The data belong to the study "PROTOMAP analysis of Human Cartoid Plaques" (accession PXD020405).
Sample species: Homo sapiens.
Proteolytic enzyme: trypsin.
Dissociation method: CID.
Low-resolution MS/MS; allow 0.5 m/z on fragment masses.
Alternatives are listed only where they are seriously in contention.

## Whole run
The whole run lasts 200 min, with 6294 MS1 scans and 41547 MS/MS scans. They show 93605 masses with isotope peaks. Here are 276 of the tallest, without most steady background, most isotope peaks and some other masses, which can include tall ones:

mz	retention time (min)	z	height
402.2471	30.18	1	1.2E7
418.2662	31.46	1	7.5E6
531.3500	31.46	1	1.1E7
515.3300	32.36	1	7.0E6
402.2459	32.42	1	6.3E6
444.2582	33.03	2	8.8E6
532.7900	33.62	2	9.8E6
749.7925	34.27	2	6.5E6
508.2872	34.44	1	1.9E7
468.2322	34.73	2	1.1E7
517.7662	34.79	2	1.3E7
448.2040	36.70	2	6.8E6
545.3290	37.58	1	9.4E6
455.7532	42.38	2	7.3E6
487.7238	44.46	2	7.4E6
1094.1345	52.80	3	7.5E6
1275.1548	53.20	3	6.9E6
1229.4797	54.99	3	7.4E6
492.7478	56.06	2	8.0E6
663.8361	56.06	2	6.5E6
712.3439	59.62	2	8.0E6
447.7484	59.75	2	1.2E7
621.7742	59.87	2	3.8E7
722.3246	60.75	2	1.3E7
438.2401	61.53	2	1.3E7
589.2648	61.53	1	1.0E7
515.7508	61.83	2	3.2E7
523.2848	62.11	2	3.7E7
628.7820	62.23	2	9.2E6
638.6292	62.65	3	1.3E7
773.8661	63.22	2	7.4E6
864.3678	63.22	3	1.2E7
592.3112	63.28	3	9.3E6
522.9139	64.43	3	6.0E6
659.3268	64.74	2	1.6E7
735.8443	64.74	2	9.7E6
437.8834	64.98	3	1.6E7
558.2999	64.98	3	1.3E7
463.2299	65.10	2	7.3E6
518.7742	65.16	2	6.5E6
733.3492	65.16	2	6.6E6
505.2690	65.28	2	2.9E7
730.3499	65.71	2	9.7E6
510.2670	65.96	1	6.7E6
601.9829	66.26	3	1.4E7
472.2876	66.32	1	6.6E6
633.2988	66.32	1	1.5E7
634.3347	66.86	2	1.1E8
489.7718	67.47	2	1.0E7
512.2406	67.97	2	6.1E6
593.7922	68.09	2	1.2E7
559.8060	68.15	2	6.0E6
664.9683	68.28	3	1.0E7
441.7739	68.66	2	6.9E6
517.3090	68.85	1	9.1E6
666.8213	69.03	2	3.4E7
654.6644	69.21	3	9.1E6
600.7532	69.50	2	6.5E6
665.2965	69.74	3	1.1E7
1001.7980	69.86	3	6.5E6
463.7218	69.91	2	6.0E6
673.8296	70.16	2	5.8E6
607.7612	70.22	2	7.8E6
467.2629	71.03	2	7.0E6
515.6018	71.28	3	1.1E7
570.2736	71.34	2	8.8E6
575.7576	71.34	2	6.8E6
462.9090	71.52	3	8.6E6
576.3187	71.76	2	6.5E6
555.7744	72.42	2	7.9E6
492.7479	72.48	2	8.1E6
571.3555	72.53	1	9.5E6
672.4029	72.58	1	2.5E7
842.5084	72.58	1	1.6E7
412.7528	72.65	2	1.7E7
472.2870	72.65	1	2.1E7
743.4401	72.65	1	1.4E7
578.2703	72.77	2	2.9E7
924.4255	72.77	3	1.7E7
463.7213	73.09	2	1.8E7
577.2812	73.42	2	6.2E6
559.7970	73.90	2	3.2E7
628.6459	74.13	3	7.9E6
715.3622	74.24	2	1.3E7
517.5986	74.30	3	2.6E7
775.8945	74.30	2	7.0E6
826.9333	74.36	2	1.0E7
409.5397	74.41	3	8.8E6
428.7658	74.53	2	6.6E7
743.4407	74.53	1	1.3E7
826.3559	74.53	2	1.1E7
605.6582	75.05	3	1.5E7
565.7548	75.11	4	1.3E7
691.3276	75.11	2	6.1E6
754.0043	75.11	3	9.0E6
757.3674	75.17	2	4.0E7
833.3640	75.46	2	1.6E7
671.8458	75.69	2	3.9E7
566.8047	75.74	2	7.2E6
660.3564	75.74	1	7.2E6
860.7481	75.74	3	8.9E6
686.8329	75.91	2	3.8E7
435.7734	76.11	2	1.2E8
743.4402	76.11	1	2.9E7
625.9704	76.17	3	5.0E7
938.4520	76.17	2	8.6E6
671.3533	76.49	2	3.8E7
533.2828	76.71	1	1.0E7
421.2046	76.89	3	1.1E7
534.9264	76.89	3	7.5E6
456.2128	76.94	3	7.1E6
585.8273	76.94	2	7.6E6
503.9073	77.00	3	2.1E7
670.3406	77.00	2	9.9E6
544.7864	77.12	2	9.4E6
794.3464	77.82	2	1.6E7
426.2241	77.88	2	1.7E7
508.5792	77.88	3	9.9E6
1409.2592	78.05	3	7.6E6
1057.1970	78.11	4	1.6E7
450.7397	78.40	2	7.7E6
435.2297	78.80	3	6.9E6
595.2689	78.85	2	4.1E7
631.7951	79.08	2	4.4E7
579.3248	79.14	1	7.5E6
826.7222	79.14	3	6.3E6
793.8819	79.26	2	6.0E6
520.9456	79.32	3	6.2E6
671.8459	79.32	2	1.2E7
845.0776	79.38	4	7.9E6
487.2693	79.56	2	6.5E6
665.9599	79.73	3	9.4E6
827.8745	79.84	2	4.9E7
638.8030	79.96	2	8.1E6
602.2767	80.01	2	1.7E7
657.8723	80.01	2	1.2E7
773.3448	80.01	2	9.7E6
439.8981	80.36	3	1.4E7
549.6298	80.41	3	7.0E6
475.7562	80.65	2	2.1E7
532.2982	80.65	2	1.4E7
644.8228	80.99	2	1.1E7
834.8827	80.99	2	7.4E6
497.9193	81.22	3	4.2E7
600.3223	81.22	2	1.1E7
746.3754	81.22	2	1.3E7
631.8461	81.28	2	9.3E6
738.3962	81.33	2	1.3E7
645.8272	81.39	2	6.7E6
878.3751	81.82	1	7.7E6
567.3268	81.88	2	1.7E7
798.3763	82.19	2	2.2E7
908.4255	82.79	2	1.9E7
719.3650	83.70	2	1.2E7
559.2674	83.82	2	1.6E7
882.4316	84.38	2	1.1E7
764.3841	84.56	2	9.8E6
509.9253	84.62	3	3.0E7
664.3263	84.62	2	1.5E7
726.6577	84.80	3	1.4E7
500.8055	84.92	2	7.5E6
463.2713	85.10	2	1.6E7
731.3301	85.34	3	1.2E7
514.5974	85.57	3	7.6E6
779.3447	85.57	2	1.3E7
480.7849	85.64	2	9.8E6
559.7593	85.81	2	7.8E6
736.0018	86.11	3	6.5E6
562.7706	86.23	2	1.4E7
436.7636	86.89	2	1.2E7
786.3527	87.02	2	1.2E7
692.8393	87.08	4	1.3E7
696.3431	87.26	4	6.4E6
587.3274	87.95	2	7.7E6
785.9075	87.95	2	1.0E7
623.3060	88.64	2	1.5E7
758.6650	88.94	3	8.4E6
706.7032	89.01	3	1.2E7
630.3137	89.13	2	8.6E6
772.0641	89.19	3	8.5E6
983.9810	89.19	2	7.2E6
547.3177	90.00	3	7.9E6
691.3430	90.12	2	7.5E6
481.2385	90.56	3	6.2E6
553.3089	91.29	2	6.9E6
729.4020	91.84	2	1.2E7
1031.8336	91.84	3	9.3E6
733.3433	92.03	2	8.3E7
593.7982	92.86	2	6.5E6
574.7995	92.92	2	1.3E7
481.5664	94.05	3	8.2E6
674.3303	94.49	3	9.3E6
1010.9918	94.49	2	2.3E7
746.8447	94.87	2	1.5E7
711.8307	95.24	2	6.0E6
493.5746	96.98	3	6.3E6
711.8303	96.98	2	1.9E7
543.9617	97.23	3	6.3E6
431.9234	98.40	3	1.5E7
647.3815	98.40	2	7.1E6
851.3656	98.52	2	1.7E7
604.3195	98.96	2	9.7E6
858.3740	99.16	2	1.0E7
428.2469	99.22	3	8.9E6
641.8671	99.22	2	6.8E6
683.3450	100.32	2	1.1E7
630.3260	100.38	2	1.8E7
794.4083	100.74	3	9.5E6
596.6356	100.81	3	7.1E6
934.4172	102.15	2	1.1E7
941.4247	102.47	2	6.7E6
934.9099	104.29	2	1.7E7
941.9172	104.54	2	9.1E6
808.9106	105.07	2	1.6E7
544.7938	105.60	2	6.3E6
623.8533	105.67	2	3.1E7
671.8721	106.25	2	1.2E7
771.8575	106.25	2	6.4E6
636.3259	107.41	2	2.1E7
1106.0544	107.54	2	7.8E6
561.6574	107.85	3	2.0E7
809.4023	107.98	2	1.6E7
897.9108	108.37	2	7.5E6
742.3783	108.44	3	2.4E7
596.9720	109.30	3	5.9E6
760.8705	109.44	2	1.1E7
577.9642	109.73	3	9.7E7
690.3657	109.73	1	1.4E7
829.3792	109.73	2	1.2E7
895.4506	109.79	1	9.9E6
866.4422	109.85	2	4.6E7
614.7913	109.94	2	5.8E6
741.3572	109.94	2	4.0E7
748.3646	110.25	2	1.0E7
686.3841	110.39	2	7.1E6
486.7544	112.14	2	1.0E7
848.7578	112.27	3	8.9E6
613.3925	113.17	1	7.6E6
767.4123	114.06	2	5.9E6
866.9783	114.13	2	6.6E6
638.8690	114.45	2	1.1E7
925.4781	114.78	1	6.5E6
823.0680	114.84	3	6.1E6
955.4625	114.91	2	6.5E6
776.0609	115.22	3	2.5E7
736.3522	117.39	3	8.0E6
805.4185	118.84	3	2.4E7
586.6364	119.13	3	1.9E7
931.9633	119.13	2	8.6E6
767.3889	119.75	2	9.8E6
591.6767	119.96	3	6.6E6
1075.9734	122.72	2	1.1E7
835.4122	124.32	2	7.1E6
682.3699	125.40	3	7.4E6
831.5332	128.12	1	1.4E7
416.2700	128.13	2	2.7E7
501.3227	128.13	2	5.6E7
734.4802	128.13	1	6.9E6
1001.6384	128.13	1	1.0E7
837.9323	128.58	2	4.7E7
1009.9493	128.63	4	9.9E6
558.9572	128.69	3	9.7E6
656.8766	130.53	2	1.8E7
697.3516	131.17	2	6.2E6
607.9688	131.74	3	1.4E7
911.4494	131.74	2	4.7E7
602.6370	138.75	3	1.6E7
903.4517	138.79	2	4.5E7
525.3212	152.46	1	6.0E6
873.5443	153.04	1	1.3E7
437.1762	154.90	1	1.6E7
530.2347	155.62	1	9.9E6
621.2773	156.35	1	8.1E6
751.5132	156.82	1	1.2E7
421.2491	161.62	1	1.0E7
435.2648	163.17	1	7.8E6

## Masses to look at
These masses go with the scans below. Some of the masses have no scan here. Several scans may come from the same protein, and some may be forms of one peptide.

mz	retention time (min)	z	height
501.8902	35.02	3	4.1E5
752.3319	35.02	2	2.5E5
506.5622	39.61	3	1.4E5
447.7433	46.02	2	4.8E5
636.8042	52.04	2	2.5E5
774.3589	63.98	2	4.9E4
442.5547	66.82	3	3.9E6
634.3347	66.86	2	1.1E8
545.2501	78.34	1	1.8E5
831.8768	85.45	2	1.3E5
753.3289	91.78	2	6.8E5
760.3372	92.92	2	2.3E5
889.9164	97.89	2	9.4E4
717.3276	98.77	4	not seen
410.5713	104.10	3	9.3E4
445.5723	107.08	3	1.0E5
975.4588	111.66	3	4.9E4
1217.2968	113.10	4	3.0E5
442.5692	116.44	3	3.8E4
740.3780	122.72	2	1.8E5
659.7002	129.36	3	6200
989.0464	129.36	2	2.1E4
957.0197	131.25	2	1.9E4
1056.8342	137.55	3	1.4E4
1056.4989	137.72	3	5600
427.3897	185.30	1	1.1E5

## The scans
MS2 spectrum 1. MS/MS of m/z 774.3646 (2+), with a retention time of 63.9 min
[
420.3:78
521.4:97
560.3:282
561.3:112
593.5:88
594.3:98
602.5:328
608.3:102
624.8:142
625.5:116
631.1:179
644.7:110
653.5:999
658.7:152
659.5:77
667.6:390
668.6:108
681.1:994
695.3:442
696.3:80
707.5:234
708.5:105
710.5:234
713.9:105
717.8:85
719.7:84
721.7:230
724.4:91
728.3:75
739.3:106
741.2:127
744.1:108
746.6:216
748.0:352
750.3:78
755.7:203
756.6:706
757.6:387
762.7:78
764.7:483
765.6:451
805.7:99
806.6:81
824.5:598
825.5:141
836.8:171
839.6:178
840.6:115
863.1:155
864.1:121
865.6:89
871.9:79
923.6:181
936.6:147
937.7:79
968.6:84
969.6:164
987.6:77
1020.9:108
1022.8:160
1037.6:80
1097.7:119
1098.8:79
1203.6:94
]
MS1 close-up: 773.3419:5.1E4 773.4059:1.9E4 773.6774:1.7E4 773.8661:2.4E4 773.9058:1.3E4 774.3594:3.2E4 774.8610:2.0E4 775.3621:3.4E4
Ions assigned: 420.3 = y4, 521.4 = y5, 608.3 = b6-NH3, 625.5 = b6, 653.5 = y12^2, 707.5 = b7-NH3, 708.5 = b7-NH3 M+1, 724.4 = b7, 824.5 = y7, 825.5 = y7 M+1, 923.6 = y8, 1037.6 = y9
Sequences that fit:
- LEGPNNVE[+14.0157]C[+57.0215]TTSGR | 0.85
Protein: P-selectin (SELP, P16109)

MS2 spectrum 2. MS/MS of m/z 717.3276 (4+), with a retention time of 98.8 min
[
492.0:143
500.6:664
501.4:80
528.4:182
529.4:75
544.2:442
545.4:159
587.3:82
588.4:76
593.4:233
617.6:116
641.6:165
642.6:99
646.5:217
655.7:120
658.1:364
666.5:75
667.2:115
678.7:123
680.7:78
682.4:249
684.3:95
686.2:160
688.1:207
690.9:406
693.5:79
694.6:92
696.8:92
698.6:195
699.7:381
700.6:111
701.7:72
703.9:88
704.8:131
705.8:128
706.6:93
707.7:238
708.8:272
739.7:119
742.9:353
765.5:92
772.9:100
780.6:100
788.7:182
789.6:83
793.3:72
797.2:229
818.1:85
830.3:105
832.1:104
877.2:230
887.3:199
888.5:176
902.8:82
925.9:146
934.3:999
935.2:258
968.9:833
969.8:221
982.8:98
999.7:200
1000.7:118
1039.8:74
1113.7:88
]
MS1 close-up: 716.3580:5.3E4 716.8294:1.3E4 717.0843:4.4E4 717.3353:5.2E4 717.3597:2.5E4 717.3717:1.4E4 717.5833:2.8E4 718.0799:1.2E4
Ions assigned: 500.6 = y9^2, 528.4 = y5, 529.4 = y5 M+1, 544.2 = b9^2, 641.6 = y6, 742.9 = b18^3, 788.7 = y7, 789.6 = y7 M+1, 902.8 = y8, 934.3 = b15^2, 999.7 = y9, 1000.7 = y9 M+1, 1113.7 = y10 or b18^2
Sequences that fit:
- KEEYGHN[+0.9840]EVVEYDC[+57.0215]NPNFIINGPK | 0.80
Protein: Complement factor H-related protein 5 (CFHR5, Q9BXR6), if the peptide is right

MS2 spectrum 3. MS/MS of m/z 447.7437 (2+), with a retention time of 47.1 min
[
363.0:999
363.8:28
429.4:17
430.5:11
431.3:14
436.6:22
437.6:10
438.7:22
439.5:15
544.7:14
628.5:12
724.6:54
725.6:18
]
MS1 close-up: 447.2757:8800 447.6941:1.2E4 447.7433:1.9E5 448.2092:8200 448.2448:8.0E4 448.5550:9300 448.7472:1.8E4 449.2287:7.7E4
Ions assigned: 438.7 = p-H2O^2
Sequences that fit:
- GEPGKPGPR | 0.60
Protein: Collagen alpha-1(IV) chain (COL4A1, P02462), if the peptide is right

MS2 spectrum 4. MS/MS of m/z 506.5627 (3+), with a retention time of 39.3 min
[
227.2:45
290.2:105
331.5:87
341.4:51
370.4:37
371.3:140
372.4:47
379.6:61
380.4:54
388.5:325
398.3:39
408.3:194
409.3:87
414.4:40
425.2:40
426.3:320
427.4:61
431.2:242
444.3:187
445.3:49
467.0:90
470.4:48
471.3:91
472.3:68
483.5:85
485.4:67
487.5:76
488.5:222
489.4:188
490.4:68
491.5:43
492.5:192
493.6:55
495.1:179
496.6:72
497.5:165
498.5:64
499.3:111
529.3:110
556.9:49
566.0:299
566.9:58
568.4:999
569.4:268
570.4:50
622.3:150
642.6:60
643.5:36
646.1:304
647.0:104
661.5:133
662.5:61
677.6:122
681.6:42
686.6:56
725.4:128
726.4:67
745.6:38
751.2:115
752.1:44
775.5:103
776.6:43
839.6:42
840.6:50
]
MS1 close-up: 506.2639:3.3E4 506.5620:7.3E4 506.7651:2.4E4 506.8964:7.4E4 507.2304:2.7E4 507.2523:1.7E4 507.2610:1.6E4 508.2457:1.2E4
Ions assigned: none made
Sequences that fit: unknown

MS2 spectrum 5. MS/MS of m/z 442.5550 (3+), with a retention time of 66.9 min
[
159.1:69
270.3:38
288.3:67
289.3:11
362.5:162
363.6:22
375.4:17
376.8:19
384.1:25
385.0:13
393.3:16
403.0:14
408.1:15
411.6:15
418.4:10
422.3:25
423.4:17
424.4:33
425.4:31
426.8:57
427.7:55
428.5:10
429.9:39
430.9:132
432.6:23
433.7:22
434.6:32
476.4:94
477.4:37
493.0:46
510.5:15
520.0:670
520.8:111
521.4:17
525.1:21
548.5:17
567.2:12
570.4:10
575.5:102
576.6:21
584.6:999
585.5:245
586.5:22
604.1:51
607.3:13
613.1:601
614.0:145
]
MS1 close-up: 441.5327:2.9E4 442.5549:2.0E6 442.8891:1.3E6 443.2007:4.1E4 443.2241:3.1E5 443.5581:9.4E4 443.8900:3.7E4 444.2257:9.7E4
Ions assigned: 362.5 = b6^2, 426.8 = b7^2, 476.4 = b8^2, 613.1 = y10^2
Sequences that fit:
- TQSIM[+15.9949]M[+15.9949]QVLDK | 0.35
Protein: Platelet-derived growth factor receptor-like protein (PDGFRL, Q15198), if the peptide is right

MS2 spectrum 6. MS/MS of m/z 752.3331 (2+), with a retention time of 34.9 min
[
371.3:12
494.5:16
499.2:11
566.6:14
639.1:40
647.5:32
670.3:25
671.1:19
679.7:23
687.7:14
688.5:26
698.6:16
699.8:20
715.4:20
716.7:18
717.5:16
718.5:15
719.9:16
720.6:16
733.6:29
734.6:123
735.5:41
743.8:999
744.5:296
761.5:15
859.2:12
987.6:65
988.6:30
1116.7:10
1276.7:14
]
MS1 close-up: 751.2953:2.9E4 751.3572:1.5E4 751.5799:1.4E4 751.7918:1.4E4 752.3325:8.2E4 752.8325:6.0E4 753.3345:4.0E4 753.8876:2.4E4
Ions assigned: 639.1 = y10^2, 647.5 = y5, 688.5 = y11^2, 715.4 = a6, 743.8 = p-H2O^2, 987.6 = y8, 988.6 = y8 M+1
Sequences that fit:
- QVC[+57.0215]EPENPC[+57.0215]KDK | 0.99
Protein: Thrombospondin-2 (THBS2, P35442)

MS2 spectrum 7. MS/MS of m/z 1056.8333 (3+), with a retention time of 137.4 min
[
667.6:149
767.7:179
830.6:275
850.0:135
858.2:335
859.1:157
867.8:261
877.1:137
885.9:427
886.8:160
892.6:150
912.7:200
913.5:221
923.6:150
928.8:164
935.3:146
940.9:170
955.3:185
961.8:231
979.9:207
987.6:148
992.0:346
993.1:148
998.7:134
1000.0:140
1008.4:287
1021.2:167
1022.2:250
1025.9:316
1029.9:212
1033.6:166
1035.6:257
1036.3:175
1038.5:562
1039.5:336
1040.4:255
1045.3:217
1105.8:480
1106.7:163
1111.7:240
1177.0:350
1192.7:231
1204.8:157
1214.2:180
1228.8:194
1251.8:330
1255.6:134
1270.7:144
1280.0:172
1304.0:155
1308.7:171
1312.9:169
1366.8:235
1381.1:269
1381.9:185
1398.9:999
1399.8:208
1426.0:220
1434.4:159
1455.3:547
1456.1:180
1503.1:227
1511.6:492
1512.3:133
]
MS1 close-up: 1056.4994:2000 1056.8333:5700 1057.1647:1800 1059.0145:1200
Ions assigned: 667.6 = y5, 830.6 = y6, 885.9 = y15^2, 1035.6 = y18^2, 1105.8 = y8, 1106.7 = y8 M+1, 1192.7 = y9, 1228.8 = b11, 1251.8 = b23^2, 1312.9 = y23^2, 1366.8 = y11, 1398.9 = b25^2, 1455.3 = b26^2, 1511.6 = b27^2
Sequences that fit:
- NSVDELNNNVEAVSQ[+0.9840]TSSSSFQYMYLLK | 0.40
- NSVDELNNNVEAVSQTSSSSFQYMYLLK isolated at M+1 | 0.20
- N[+0.9840]SVDELNNNVEAVSQTSSSSFQYMYLLK | 0.15
- NSVDELN[+0.9840]NNVEAVSQTSSSSFQYMYLLK | 0.05
Protein: Fibrinogen beta chain (FGB, P02675), if the peptide is right

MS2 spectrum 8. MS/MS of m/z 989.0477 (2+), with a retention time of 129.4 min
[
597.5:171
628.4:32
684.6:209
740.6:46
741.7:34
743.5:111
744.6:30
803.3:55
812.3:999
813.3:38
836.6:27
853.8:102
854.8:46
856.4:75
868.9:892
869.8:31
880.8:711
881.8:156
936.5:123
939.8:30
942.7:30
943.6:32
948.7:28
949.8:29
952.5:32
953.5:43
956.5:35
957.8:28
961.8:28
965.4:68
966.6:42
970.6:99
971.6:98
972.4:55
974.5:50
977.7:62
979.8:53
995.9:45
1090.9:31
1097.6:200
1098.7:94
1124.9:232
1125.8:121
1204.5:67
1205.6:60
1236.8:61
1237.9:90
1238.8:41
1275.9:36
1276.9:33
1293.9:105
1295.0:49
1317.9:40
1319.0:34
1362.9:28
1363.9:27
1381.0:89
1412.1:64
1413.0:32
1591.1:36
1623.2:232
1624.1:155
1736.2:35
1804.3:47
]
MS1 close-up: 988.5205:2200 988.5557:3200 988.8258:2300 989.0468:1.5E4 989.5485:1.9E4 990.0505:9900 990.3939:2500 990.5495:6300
Ions assigned: 597.5 = y5, 684.6 = y6, 740.6 = b6, 812.3 = y14^2, 836.6 = b7-NH3, 853.8 = b7, 854.8 = b7 M+1, 868.9 = y15^2, 880.8 = y8, 881.8 = y8 M+1, 977.7 = y9-H2O, 995.9 = y9, 1097.6 = b9, 1098.7 = b9 M+1, 1124.9 = y10, 1125.8 = y10 M+1, 1237.9 = y11, 1238.8 = y11 M+1, 1275.9 = b11-H2O, 1293.9 = b11, 1295.0 = b11 M+1, 1362.9 = b12-H2O, 1381.0 = b12, 1412.1 = y12, 1413.0 = y12 M+1, 1591.1 = b14, 1623.2 = y14, 1624.1 = y14 M+1, 1736.2 = y15
Sequences that fit:
- LQLPNC[+71.0371]IEDPVSPIVLR | 0.90
Protein: Integrin alpha-M (ITGAM, P11215)

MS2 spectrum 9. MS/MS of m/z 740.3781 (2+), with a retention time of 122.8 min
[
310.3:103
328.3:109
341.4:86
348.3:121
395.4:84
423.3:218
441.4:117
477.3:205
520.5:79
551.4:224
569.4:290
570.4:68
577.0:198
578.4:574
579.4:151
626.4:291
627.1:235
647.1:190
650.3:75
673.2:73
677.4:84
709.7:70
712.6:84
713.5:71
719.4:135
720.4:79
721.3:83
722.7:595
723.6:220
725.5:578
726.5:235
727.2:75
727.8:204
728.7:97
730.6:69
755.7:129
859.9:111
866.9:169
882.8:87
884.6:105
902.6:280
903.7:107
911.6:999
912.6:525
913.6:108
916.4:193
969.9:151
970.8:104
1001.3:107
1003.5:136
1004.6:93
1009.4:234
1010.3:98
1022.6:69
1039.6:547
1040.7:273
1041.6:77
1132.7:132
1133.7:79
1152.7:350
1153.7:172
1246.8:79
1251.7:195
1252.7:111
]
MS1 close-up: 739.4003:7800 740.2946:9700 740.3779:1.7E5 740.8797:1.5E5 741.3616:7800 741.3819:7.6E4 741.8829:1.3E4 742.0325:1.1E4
Ions assigned: 310.3 = b3-H2O, 328.3 = b3, 348.3 = y3, 423.3 = b4-H2O, 441.4 = b4, 477.3 = y4, 520.5 = y8^2, 551.4 = b5-H2O, 569.4 = b5, 570.4 = b5 M+1, 577.0 = y9^2, 578.4 = y5, 579.4 = y5 M+1, 626.4 = y10^2, 725.5 = y6, 726.5 = y6 M+1, 755.7 = b6, 884.6 = b7-H2O, 902.6 = b7, 903.7 = b7 M+1, 911.6 = y7, 912.6 = y7 M+1, 1003.5 = b8, 1004.6 = b8 M+1, 1022.6 = y8-NH3, 1039.6 = y8, 1040.7 = y8 M+1, 1132.7 = b9, 1133.7 = b9 M+1, 1152.7 = y9, 1153.7 = y9 M+1, 1246.8 = b10, 1251.7 = y10, 1252.7 = y10 M+1
Sequences that fit:
- EVVLQWFTENSK | 0.99
Protein: Aminopeptidase N (ANPEP, P15144)

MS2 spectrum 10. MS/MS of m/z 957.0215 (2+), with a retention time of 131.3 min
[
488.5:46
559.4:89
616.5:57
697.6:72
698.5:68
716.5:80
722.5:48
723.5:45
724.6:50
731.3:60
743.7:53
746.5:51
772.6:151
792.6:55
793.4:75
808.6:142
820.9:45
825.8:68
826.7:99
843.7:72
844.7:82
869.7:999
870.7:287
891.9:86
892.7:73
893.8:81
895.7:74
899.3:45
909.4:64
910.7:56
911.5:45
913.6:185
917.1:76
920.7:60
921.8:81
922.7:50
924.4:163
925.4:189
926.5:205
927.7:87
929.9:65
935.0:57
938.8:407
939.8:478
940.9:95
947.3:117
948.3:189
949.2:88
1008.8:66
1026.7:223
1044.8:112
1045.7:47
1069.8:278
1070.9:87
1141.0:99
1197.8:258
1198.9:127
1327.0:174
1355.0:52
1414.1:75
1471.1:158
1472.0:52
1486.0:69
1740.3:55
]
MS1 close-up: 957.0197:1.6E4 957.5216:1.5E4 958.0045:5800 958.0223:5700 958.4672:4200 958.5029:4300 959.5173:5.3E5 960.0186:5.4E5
Ions assigned: 488.5 = y4, 559.4 = y5 or a6, 697.6 = y7-H2O, 716.5 = b7, 772.6 = y8, 792.6 = y17^2, 826.7 = b9-H2O, 844.7 = b9, 869.7 = y9, 870.7 = y9 M+1, 891.9 = y19-H2O^2, 938.8 = y10-H2O, 939.8 = b10-H2O or y10-NH3, 948.3 = p-H2O^2, 1026.7 = b11-H2O, 1044.8 = b11, 1045.7 = b11 M+1, 1069.8 = y11, 1070.9 = y11 M+1, 1141.0 = y12, 1197.8 = y13, 1327.0 = y14, 1355.0 = b15, 1414.1 = y15, 1471.1 = y16, 1472.0 = y16 M+1
Sequences that fit:
- LDTLGSEGALSPGGVASLLR | 0.99
Protein: Complement C4-A (C4A, P0C0L4) (or a close relative)

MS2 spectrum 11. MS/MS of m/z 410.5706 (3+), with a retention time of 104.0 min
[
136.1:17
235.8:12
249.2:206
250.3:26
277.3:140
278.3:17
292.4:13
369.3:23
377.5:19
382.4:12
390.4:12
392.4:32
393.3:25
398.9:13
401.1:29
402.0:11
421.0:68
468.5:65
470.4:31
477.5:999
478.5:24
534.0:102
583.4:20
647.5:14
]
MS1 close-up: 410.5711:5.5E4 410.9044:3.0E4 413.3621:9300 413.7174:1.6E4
Ions assigned: 249.2 = a2, 277.3 = b2, 369.3 = y3, 390.4 = b3, 421.0 = y8^2, 468.5 = y9-H2O^2, 470.4 = y4, 477.5 = y9^2, 534.0 = y10^2, 583.4 = y5, 647.5 = b6
Sequences that fit:
- YLLSAVLTGHR | 0.99
Protein: EMILIN-1 (EMILIN1, Q9Y6C2)

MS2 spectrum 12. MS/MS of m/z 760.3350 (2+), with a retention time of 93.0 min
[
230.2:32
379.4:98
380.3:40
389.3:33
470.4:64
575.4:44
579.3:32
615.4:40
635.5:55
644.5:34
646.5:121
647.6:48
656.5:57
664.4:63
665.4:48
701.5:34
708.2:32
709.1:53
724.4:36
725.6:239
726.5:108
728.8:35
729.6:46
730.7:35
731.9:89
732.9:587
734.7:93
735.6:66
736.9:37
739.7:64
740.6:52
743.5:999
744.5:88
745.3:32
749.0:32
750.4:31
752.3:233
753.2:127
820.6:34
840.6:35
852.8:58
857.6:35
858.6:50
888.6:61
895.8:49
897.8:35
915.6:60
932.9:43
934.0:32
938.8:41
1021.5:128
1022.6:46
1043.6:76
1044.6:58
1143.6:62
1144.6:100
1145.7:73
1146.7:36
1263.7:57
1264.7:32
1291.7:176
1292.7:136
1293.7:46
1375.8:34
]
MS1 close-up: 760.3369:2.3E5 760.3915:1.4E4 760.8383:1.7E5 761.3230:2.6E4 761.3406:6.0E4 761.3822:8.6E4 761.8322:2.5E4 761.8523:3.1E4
Ions assigned: 230.2 = b2, 379.4 = y3, 579.3 = y5, 750.4 = b6-NH3, 752.3 = p-NH3^2, 1143.6 = y9
Sequences that fit:
- TQFTC[+57.0215]EC[+71.0371]SIGFR | 0.35
Protein: Nidogen-1 (NID1, P14543), if the peptide is right

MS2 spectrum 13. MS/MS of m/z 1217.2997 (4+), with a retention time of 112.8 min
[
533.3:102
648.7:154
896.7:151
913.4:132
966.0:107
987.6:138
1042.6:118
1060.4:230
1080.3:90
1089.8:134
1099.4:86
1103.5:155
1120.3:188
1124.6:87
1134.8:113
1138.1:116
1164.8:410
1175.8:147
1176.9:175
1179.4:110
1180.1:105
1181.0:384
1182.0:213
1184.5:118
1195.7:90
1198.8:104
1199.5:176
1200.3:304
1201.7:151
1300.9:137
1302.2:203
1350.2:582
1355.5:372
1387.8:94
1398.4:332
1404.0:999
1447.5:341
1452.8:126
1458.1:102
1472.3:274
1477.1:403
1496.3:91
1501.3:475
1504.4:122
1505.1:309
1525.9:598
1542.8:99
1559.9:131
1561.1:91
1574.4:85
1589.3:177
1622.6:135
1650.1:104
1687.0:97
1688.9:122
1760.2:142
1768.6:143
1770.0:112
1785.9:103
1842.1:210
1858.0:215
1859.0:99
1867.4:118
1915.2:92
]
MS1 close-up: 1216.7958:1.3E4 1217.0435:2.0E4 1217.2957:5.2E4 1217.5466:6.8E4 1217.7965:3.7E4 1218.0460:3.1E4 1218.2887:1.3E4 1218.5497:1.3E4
Ions assigned: none made
Sequences that fit: no confident match

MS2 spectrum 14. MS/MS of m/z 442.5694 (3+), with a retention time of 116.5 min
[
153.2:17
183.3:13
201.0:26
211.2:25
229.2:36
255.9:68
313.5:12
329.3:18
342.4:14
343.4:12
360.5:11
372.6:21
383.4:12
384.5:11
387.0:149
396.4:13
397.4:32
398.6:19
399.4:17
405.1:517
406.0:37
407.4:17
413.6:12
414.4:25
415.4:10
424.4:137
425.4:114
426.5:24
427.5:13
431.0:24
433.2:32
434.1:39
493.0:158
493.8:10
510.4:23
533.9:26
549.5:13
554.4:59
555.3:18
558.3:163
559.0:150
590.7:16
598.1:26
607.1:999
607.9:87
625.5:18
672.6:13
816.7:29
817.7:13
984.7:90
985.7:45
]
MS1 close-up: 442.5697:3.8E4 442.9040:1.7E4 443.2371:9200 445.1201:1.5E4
Ions assigned: 211.2 = b2, 255.9 = y4^2, 387.0 = y6^2, 397.4 = y3, 405.1 = y10^3, 493.0 = y8^2, 510.4 = y4, 533.9 = b9^2, 554.4 = b5, 555.3 = b5 M+1, 558.3 = y9^2, 598.1 = y10-H2O^2, 607.1 = y10^2, 625.5 = y5, 816.7 = b7, 817.7 = b7 M+1, 984.7 = y8, 985.7 = y8 M+1
Sequences that fit:
- IPMPDFDLHLK | 0.99
Protein: Neuroblast differentiation-associated protein AHNAK (AHNAK, Q09666)

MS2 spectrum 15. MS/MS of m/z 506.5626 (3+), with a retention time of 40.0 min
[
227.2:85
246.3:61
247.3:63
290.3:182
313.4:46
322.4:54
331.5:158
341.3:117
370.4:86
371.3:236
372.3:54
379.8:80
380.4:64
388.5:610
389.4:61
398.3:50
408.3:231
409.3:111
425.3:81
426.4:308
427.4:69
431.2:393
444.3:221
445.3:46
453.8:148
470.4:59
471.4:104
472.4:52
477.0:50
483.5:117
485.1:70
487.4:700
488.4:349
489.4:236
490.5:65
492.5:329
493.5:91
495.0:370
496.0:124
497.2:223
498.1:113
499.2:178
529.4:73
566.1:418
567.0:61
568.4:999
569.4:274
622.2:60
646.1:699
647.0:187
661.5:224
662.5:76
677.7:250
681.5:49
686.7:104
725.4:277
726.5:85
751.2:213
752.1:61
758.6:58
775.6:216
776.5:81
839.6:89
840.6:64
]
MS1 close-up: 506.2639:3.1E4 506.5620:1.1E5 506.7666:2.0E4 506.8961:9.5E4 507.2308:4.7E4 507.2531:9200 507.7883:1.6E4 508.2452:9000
Ions assigned: none made
Sequences that fit: none found

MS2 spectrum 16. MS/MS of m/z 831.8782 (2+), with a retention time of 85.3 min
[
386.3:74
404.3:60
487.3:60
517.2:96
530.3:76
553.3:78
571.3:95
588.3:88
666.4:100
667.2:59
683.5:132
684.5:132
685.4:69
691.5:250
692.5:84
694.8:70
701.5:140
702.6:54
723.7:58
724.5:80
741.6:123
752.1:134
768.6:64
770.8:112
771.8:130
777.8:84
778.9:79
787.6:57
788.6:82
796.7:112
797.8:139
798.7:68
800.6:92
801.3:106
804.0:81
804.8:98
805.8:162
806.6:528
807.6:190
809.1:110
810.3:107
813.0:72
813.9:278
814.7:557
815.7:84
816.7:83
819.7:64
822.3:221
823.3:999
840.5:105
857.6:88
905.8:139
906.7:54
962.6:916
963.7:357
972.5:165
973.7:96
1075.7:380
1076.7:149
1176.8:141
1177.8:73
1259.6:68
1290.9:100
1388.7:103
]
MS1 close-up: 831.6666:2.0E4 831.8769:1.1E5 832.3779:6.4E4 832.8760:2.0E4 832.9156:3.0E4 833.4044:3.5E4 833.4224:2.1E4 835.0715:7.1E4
Ions assigned: 386.3 = y3-H2O, 404.3 = y3, 487.3 = b4, 571.3 = b5-NH3, 588.3 = b5, 683.5 = b6-H2O, 684.5 = b6-NH3, 685.4 = b6-NH3 M+1, 691.5 = y5, 692.5 = y5 M+1, 701.5 = b6, 702.6 = b6 M+1, 752.1 = y13^2, 788.6 = y6-H2O, 806.6 = y6, 807.6 = y6 M+1, 823.3 = p-H2O^2, 840.5 = b8-NH3, 857.6 = b8, 962.6 = y8, 963.7 = y8 M+1, 972.5 = b9, 973.7 = b9 M+1, 1075.7 = y9, 1076.7 = y9 M+1, 1176.8 = y10, 1177.8 = y10 M+1, 1259.6 = b11, 1290.9 = y11, 1388.7 = b12
Sequences that fit:
- C[+57.0215]PDNTLGVDC[+71.0371]IEQK | 0.90
Protein: Nidogen-1 (NID1, P14543)

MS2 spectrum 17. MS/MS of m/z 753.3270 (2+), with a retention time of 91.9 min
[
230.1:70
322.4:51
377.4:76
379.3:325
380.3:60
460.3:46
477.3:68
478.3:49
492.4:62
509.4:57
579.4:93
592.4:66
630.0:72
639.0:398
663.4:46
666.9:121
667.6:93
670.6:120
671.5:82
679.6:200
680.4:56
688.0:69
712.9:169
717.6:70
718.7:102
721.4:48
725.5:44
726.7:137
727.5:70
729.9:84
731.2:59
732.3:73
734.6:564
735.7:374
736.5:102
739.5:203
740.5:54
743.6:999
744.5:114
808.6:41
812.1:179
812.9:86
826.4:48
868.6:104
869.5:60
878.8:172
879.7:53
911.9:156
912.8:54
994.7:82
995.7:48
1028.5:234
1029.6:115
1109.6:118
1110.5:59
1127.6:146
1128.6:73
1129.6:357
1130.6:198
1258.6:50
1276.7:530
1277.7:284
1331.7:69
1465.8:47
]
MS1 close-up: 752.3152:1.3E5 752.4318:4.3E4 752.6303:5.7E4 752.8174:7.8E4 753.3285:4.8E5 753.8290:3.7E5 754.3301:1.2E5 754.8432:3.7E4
Ions assigned: 230.1 = b2, 322.4 = y2, 377.4 = b3, 379.3 = y3, 380.3 = y3 M+1, 460.3 = b4-H2O, 478.3 = b4, 492.4 = y4, 579.4 = y5, 630.0 = y10-H2O^2, 639.0 = y10^2, 721.4 = y6-H2O, 739.5 = y6, 740.5 = y6 M+1, 868.6 = y7, 869.5 = y7 M+1, 1028.5 = y8, 1029.6 = y8 M+1, 1109.6 = b9-H2O, 1127.6 = b9, 1128.6 = b9 M+1, 1129.6 = y9, 1130.6 = y9 M+1, 1258.6 = y10-H2O, 1276.7 = y10, 1277.7 = y10 M+1, 1331.7 = b11
Sequences that fit:
- TQFTC[+57.0215]EC[+57.0215]SIGFR | 0.99
Protein: Nidogen-1 (NID1, P14543)

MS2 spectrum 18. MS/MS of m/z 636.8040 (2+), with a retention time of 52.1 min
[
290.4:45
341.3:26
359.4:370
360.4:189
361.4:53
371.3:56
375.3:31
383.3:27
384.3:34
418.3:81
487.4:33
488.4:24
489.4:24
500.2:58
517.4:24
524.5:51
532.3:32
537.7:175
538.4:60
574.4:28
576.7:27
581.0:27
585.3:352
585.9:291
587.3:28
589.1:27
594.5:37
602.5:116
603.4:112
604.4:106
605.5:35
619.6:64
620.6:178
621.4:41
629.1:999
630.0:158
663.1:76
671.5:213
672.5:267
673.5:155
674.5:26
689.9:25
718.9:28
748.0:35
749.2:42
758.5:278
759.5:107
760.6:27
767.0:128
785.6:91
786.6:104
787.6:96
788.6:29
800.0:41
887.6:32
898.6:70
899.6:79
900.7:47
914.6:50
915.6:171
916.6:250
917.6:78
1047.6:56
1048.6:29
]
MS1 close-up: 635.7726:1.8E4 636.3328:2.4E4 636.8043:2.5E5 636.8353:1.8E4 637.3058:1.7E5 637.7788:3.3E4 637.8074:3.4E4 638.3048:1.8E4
Ions assigned: 359.4 = y3, 375.3 = b3, 487.4 = y4, 488.4 = b4, 602.5 = b5, 671.5 = y6, 758.5 = a7, 785.6 = y7, 786.6 = b7, 898.6 = y8, 914.6 = b8
Sequences that fit:
- AE[+14.0157]C[+57.0215]LNPSQPSR | 0.85
Protein: Nidogen-1 (NID1, P14543)

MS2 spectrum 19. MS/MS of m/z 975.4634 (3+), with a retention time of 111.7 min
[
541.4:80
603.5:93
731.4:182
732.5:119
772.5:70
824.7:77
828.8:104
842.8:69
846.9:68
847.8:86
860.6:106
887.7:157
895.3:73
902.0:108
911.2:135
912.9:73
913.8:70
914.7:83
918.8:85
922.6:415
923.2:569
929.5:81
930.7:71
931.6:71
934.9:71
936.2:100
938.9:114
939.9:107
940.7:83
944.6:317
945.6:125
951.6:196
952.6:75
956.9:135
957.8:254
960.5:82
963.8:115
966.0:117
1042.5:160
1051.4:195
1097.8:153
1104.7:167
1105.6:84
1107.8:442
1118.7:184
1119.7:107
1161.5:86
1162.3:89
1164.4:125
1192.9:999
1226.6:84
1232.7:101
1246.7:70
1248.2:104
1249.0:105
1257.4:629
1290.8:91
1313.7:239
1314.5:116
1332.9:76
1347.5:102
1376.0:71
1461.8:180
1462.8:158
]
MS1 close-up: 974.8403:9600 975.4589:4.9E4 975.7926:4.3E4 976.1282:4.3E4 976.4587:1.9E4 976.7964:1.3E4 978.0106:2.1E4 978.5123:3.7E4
Ions assigned: 541.4 = b5, 603.5 = y5, 731.4 = y6 or b14^2, 824.7 = b8, 846.9 = b16^2, 887.7 = y8, 902.0 = b18-H2O^2, 911.2 = b18^2, 944.6 = y9, 945.6 = y9 M+1, 951.6 = y18^2, 1051.4 = y20^2, 1097.8 = b22^2, 1104.7 = y10, 1105.6 = y10 M+1, 1107.8 = y21^2, 1161.5 = b23^2, 1164.4 = y22^2, 1192.9 = y23^2, 1232.7 = y12, 1248.2 = y24-H2O^2, 1257.4 = y24^2, 1290.8 = b25^2, 1313.7 = y25^2, 1332.9 = b13, 1347.5 = b26^2, 1376.0 = b27^2, 1461.8 = b14, 1462.8 = b14 M+1
Sequences that fit:
- LGQLEGLLQAHGDEGC[+71.0371]GAC[+57.0215]GGVQEELGR | 0.70
Protein: EMILIN-1 (EMILIN1, Q9Y6C2), if the peptide is right

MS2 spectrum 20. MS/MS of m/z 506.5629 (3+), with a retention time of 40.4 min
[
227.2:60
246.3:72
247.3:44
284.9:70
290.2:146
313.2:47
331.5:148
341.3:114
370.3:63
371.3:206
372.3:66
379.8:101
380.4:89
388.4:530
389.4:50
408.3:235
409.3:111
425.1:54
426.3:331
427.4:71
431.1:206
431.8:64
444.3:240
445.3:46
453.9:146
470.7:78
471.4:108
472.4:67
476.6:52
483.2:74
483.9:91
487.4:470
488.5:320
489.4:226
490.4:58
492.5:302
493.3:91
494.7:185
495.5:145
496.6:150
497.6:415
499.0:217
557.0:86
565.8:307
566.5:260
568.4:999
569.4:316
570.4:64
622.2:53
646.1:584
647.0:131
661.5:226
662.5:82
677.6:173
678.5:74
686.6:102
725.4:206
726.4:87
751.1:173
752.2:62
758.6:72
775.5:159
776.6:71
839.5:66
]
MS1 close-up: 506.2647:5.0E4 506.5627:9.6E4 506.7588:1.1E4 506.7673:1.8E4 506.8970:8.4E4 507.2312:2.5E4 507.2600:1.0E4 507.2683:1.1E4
Ions assigned: 331.5 = y5^2, 370.3 = b3-H2O, 371.3 = b3-NH3, 388.4 = y6^2, 431.1 = y10^3, 565.8 = y9^2, 622.2 = b10^2, 646.1 = y10^2, 661.5 = y5, 662.5 = y5 M+1, 677.6 = b11-H2O^2, 686.6 = b11^2 or y11-H2O^2, 725.4 = b6-H2O, 726.4 = b6-H2O M+1, 775.5 = y6, 776.6 = y6 M+1, 839.5 = b7-H2O
Sequences that fit:
- QVC[+57.0215]EPENPC[+57.0215]KD[+14.0157]K | 0.25
- QVC[+57.0215]EPENPC[+57.0215]K[+14.0157]DK | 0.10
The peaks do not settle the modification site.
Protein: Thrombospondin-2 (THBS2, P35442), if the peptide is right

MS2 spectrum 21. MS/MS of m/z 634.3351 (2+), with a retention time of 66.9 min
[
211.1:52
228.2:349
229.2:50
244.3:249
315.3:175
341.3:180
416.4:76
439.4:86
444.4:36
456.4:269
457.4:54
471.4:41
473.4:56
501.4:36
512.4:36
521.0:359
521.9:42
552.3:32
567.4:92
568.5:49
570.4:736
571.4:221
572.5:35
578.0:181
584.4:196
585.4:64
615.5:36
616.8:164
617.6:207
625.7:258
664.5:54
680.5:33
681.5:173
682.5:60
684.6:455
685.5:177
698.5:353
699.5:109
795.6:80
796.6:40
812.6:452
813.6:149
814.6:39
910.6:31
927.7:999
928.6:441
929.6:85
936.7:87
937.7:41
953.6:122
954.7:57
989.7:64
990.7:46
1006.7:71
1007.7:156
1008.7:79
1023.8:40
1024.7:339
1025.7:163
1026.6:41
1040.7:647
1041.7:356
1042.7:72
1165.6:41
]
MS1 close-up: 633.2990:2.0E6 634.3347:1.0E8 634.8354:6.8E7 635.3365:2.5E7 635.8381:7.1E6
Ions assigned: 244.3 = b3 or y2, 341.3 = b4, 456.4 = a5, 471.4 = y4, 570.4 = y5, 571.4 = y5 M+1, 625.7 = p-H2O^2, 680.5 = b7-H2O, 685.5 = y6, 698.5 = b7, 699.5 = b7 M+1, 910.6 = y8-NH3, 927.7 = y8, 928.6 = y8 M+1, 1007.7 = y9-NH3 or b10-NH3, 1024.7 = y9, 1025.7 = y9 M+1
Sequences that fit:
- GEGPE[+14.0157]VDVNLPK | 0.25
- GE[+14.0157]GPEVDVNLPK | 0.20
- GEGPEVD[+14.0157]VNLPK | 0.20
The peaks do not settle the modification site.
Protein: Neuroblast differentiation-associated protein AHNAK (AHNAK, Q09666), if the peptide is right

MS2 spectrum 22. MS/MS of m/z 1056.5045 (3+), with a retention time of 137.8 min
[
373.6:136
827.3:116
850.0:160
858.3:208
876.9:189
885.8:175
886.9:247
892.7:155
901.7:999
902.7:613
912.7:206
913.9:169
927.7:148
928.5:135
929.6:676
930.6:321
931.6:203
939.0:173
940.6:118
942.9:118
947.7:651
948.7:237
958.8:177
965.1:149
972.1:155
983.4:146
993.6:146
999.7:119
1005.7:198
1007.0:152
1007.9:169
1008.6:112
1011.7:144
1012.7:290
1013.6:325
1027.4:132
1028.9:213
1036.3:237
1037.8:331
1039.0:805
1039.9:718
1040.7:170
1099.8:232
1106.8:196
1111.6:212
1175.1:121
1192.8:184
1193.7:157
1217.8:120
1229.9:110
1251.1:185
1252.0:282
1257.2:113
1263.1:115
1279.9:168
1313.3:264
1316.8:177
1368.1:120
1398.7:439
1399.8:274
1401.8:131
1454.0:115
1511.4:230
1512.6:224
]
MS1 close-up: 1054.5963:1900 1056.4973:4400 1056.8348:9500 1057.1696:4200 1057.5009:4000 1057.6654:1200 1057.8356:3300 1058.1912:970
Ions assigned: 858.3 = b16^2 or a8, 885.8 = y15^2, 901.7 = b17^2, 940.6 = y7-H2O, 983.4 = b9-NH3, 1192.8 = y9, 1193.7 = y9 M+1, 1251.1 = b23^2, 1316.8 = b24^2, 1398.7 = b13, 1399.8 = b13 M+1, 1511.4 = b27^2
Sequences that fit:
- NSVDELNNNVEAVSQTSSSSFQYMYLLK | 0.90
Protein: Fibrinogen beta chain (FGB, P02675)

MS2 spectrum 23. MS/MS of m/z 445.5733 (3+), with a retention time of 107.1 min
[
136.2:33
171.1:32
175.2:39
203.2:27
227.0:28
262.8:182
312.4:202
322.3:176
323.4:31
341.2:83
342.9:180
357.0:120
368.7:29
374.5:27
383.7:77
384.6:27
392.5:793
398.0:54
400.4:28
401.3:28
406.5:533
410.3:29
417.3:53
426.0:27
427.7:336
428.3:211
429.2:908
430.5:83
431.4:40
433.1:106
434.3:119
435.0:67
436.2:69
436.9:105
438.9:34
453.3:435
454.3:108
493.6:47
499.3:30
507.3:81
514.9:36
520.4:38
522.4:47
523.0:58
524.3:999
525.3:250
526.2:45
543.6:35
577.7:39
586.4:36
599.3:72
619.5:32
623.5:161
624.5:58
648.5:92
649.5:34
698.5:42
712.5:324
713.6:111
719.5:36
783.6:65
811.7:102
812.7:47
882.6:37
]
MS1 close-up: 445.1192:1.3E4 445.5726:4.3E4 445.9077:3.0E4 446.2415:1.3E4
Ions assigned: 175.2 = y1, 262.8 = y4^2 or b4-H2O^2, 312.4 = y5^2, 322.3 = y2, 357.0 = b6^2, 406.5 = b7^2, 429.2 = b3, 433.1 = b8-H2O^2, 453.3 = y3, 454.3 = y3 M+1, 507.3 = b9^2 or y4-NH3, 522.4 = y9^2, 524.3 = y4, 599.3 = b5, 623.5 = y5, 624.5 = y5 M+1, 712.5 = b6, 713.6 = b6 M+1, 719.5 = y6-NH3, 811.7 = b7, 812.7 = b7 M+1, 882.6 = b8
Sequences that fit:
- YQHIGLVAMFR | 0.99
Protein: Integrin alpha-M (ITGAM, P11215)

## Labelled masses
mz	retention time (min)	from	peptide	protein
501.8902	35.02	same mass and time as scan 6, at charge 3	QVC[+57.0215]EPENPC[+57.0215]KDK	THBS2
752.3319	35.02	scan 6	QVC[+57.0215]EPENPC[+57.0215]KDK	THBS2
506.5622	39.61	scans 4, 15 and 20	QVC[+57.0215]EPENPC[+57.0215]KD[+14.0157]K (only a guess)	THBS2, if the peptide is right
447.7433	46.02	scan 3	GEPGKPGPR (uncertain)	COL4A1, if the peptide is right
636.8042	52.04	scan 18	AE[+14.0157]C[+57.0215]LNPSQPSR	NID1
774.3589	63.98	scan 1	LEGPNNVE[+14.0157]C[+57.0215]TTSGR	SELP
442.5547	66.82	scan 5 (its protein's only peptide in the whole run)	TQSIM[+15.9949]M[+15.9949]QVLDK (only a guess)	PDGFRL, if the peptide is right (rests on one peptide)
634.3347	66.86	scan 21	GEGPE[+14.0157]VDVNLPK (only a guess)	AHNAK, if the peptide is right
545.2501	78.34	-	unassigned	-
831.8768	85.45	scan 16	C[+57.0215]PDNTLGVDC[+71.0371]IEQK	NID1
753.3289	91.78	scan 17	TQFTC[+57.0215]EC[+57.0215]SIGFR	NID1
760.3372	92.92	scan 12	TQFTC[+57.0215]EC[+71.0371]SIGFR (only a guess)	NID1, if the peptide is right
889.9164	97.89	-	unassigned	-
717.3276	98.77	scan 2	KEEYGHN[+0.9840]EVVEYDC[+57.0215]NPNFIINGPK (uncertain)	CFHR5, if the peptide is right
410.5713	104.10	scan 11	YLLSAVLTGHR	EMILIN1
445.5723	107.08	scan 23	YQHIGLVAMFR	ITGAM
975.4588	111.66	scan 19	LGQLEGLLQAHGDEGC[+71.0371]GAC[+57.0215]GGVQEELGR (uncertain)	EMILIN1, if the peptide is right
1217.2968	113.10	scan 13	unassigned	-
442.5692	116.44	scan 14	IPMPDFDLHLK	AHNAK
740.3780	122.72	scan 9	EVVLQWFTENSK	ANPEP
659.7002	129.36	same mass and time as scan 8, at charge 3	LQLPNC[+71.0371]IEDPVSPIVLR	ITGAM
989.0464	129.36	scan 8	LQLPNC[+71.0371]IEDPVSPIVLR	ITGAM
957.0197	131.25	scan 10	LDTLGSEGALSPGGVASLLR	C4A (or a close relative)
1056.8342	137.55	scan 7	NSVDELNNNVEAVSQ[+0.9840]TSSSSFQYMYLLK (only a guess)	FGB, if the peptide is right
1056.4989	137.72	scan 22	NSVDELNNNVEAVSQTSSSSFQYMYLLK	FGB
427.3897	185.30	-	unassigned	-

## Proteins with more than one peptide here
- Scans 8 and 23: 2 peptides of Integrin alpha-M (ITGAM, P11215). These scans cover residues 426-436 and 716-732 of its 1152 residues.
- Scans 16, 17 and 18: 3 peptides of Nidogen-1 (NID1, P14543). These scans cover residues 691-702, 1133-1143 and 1234-1247 of its 1247 residues. Scan 12 may belong here too.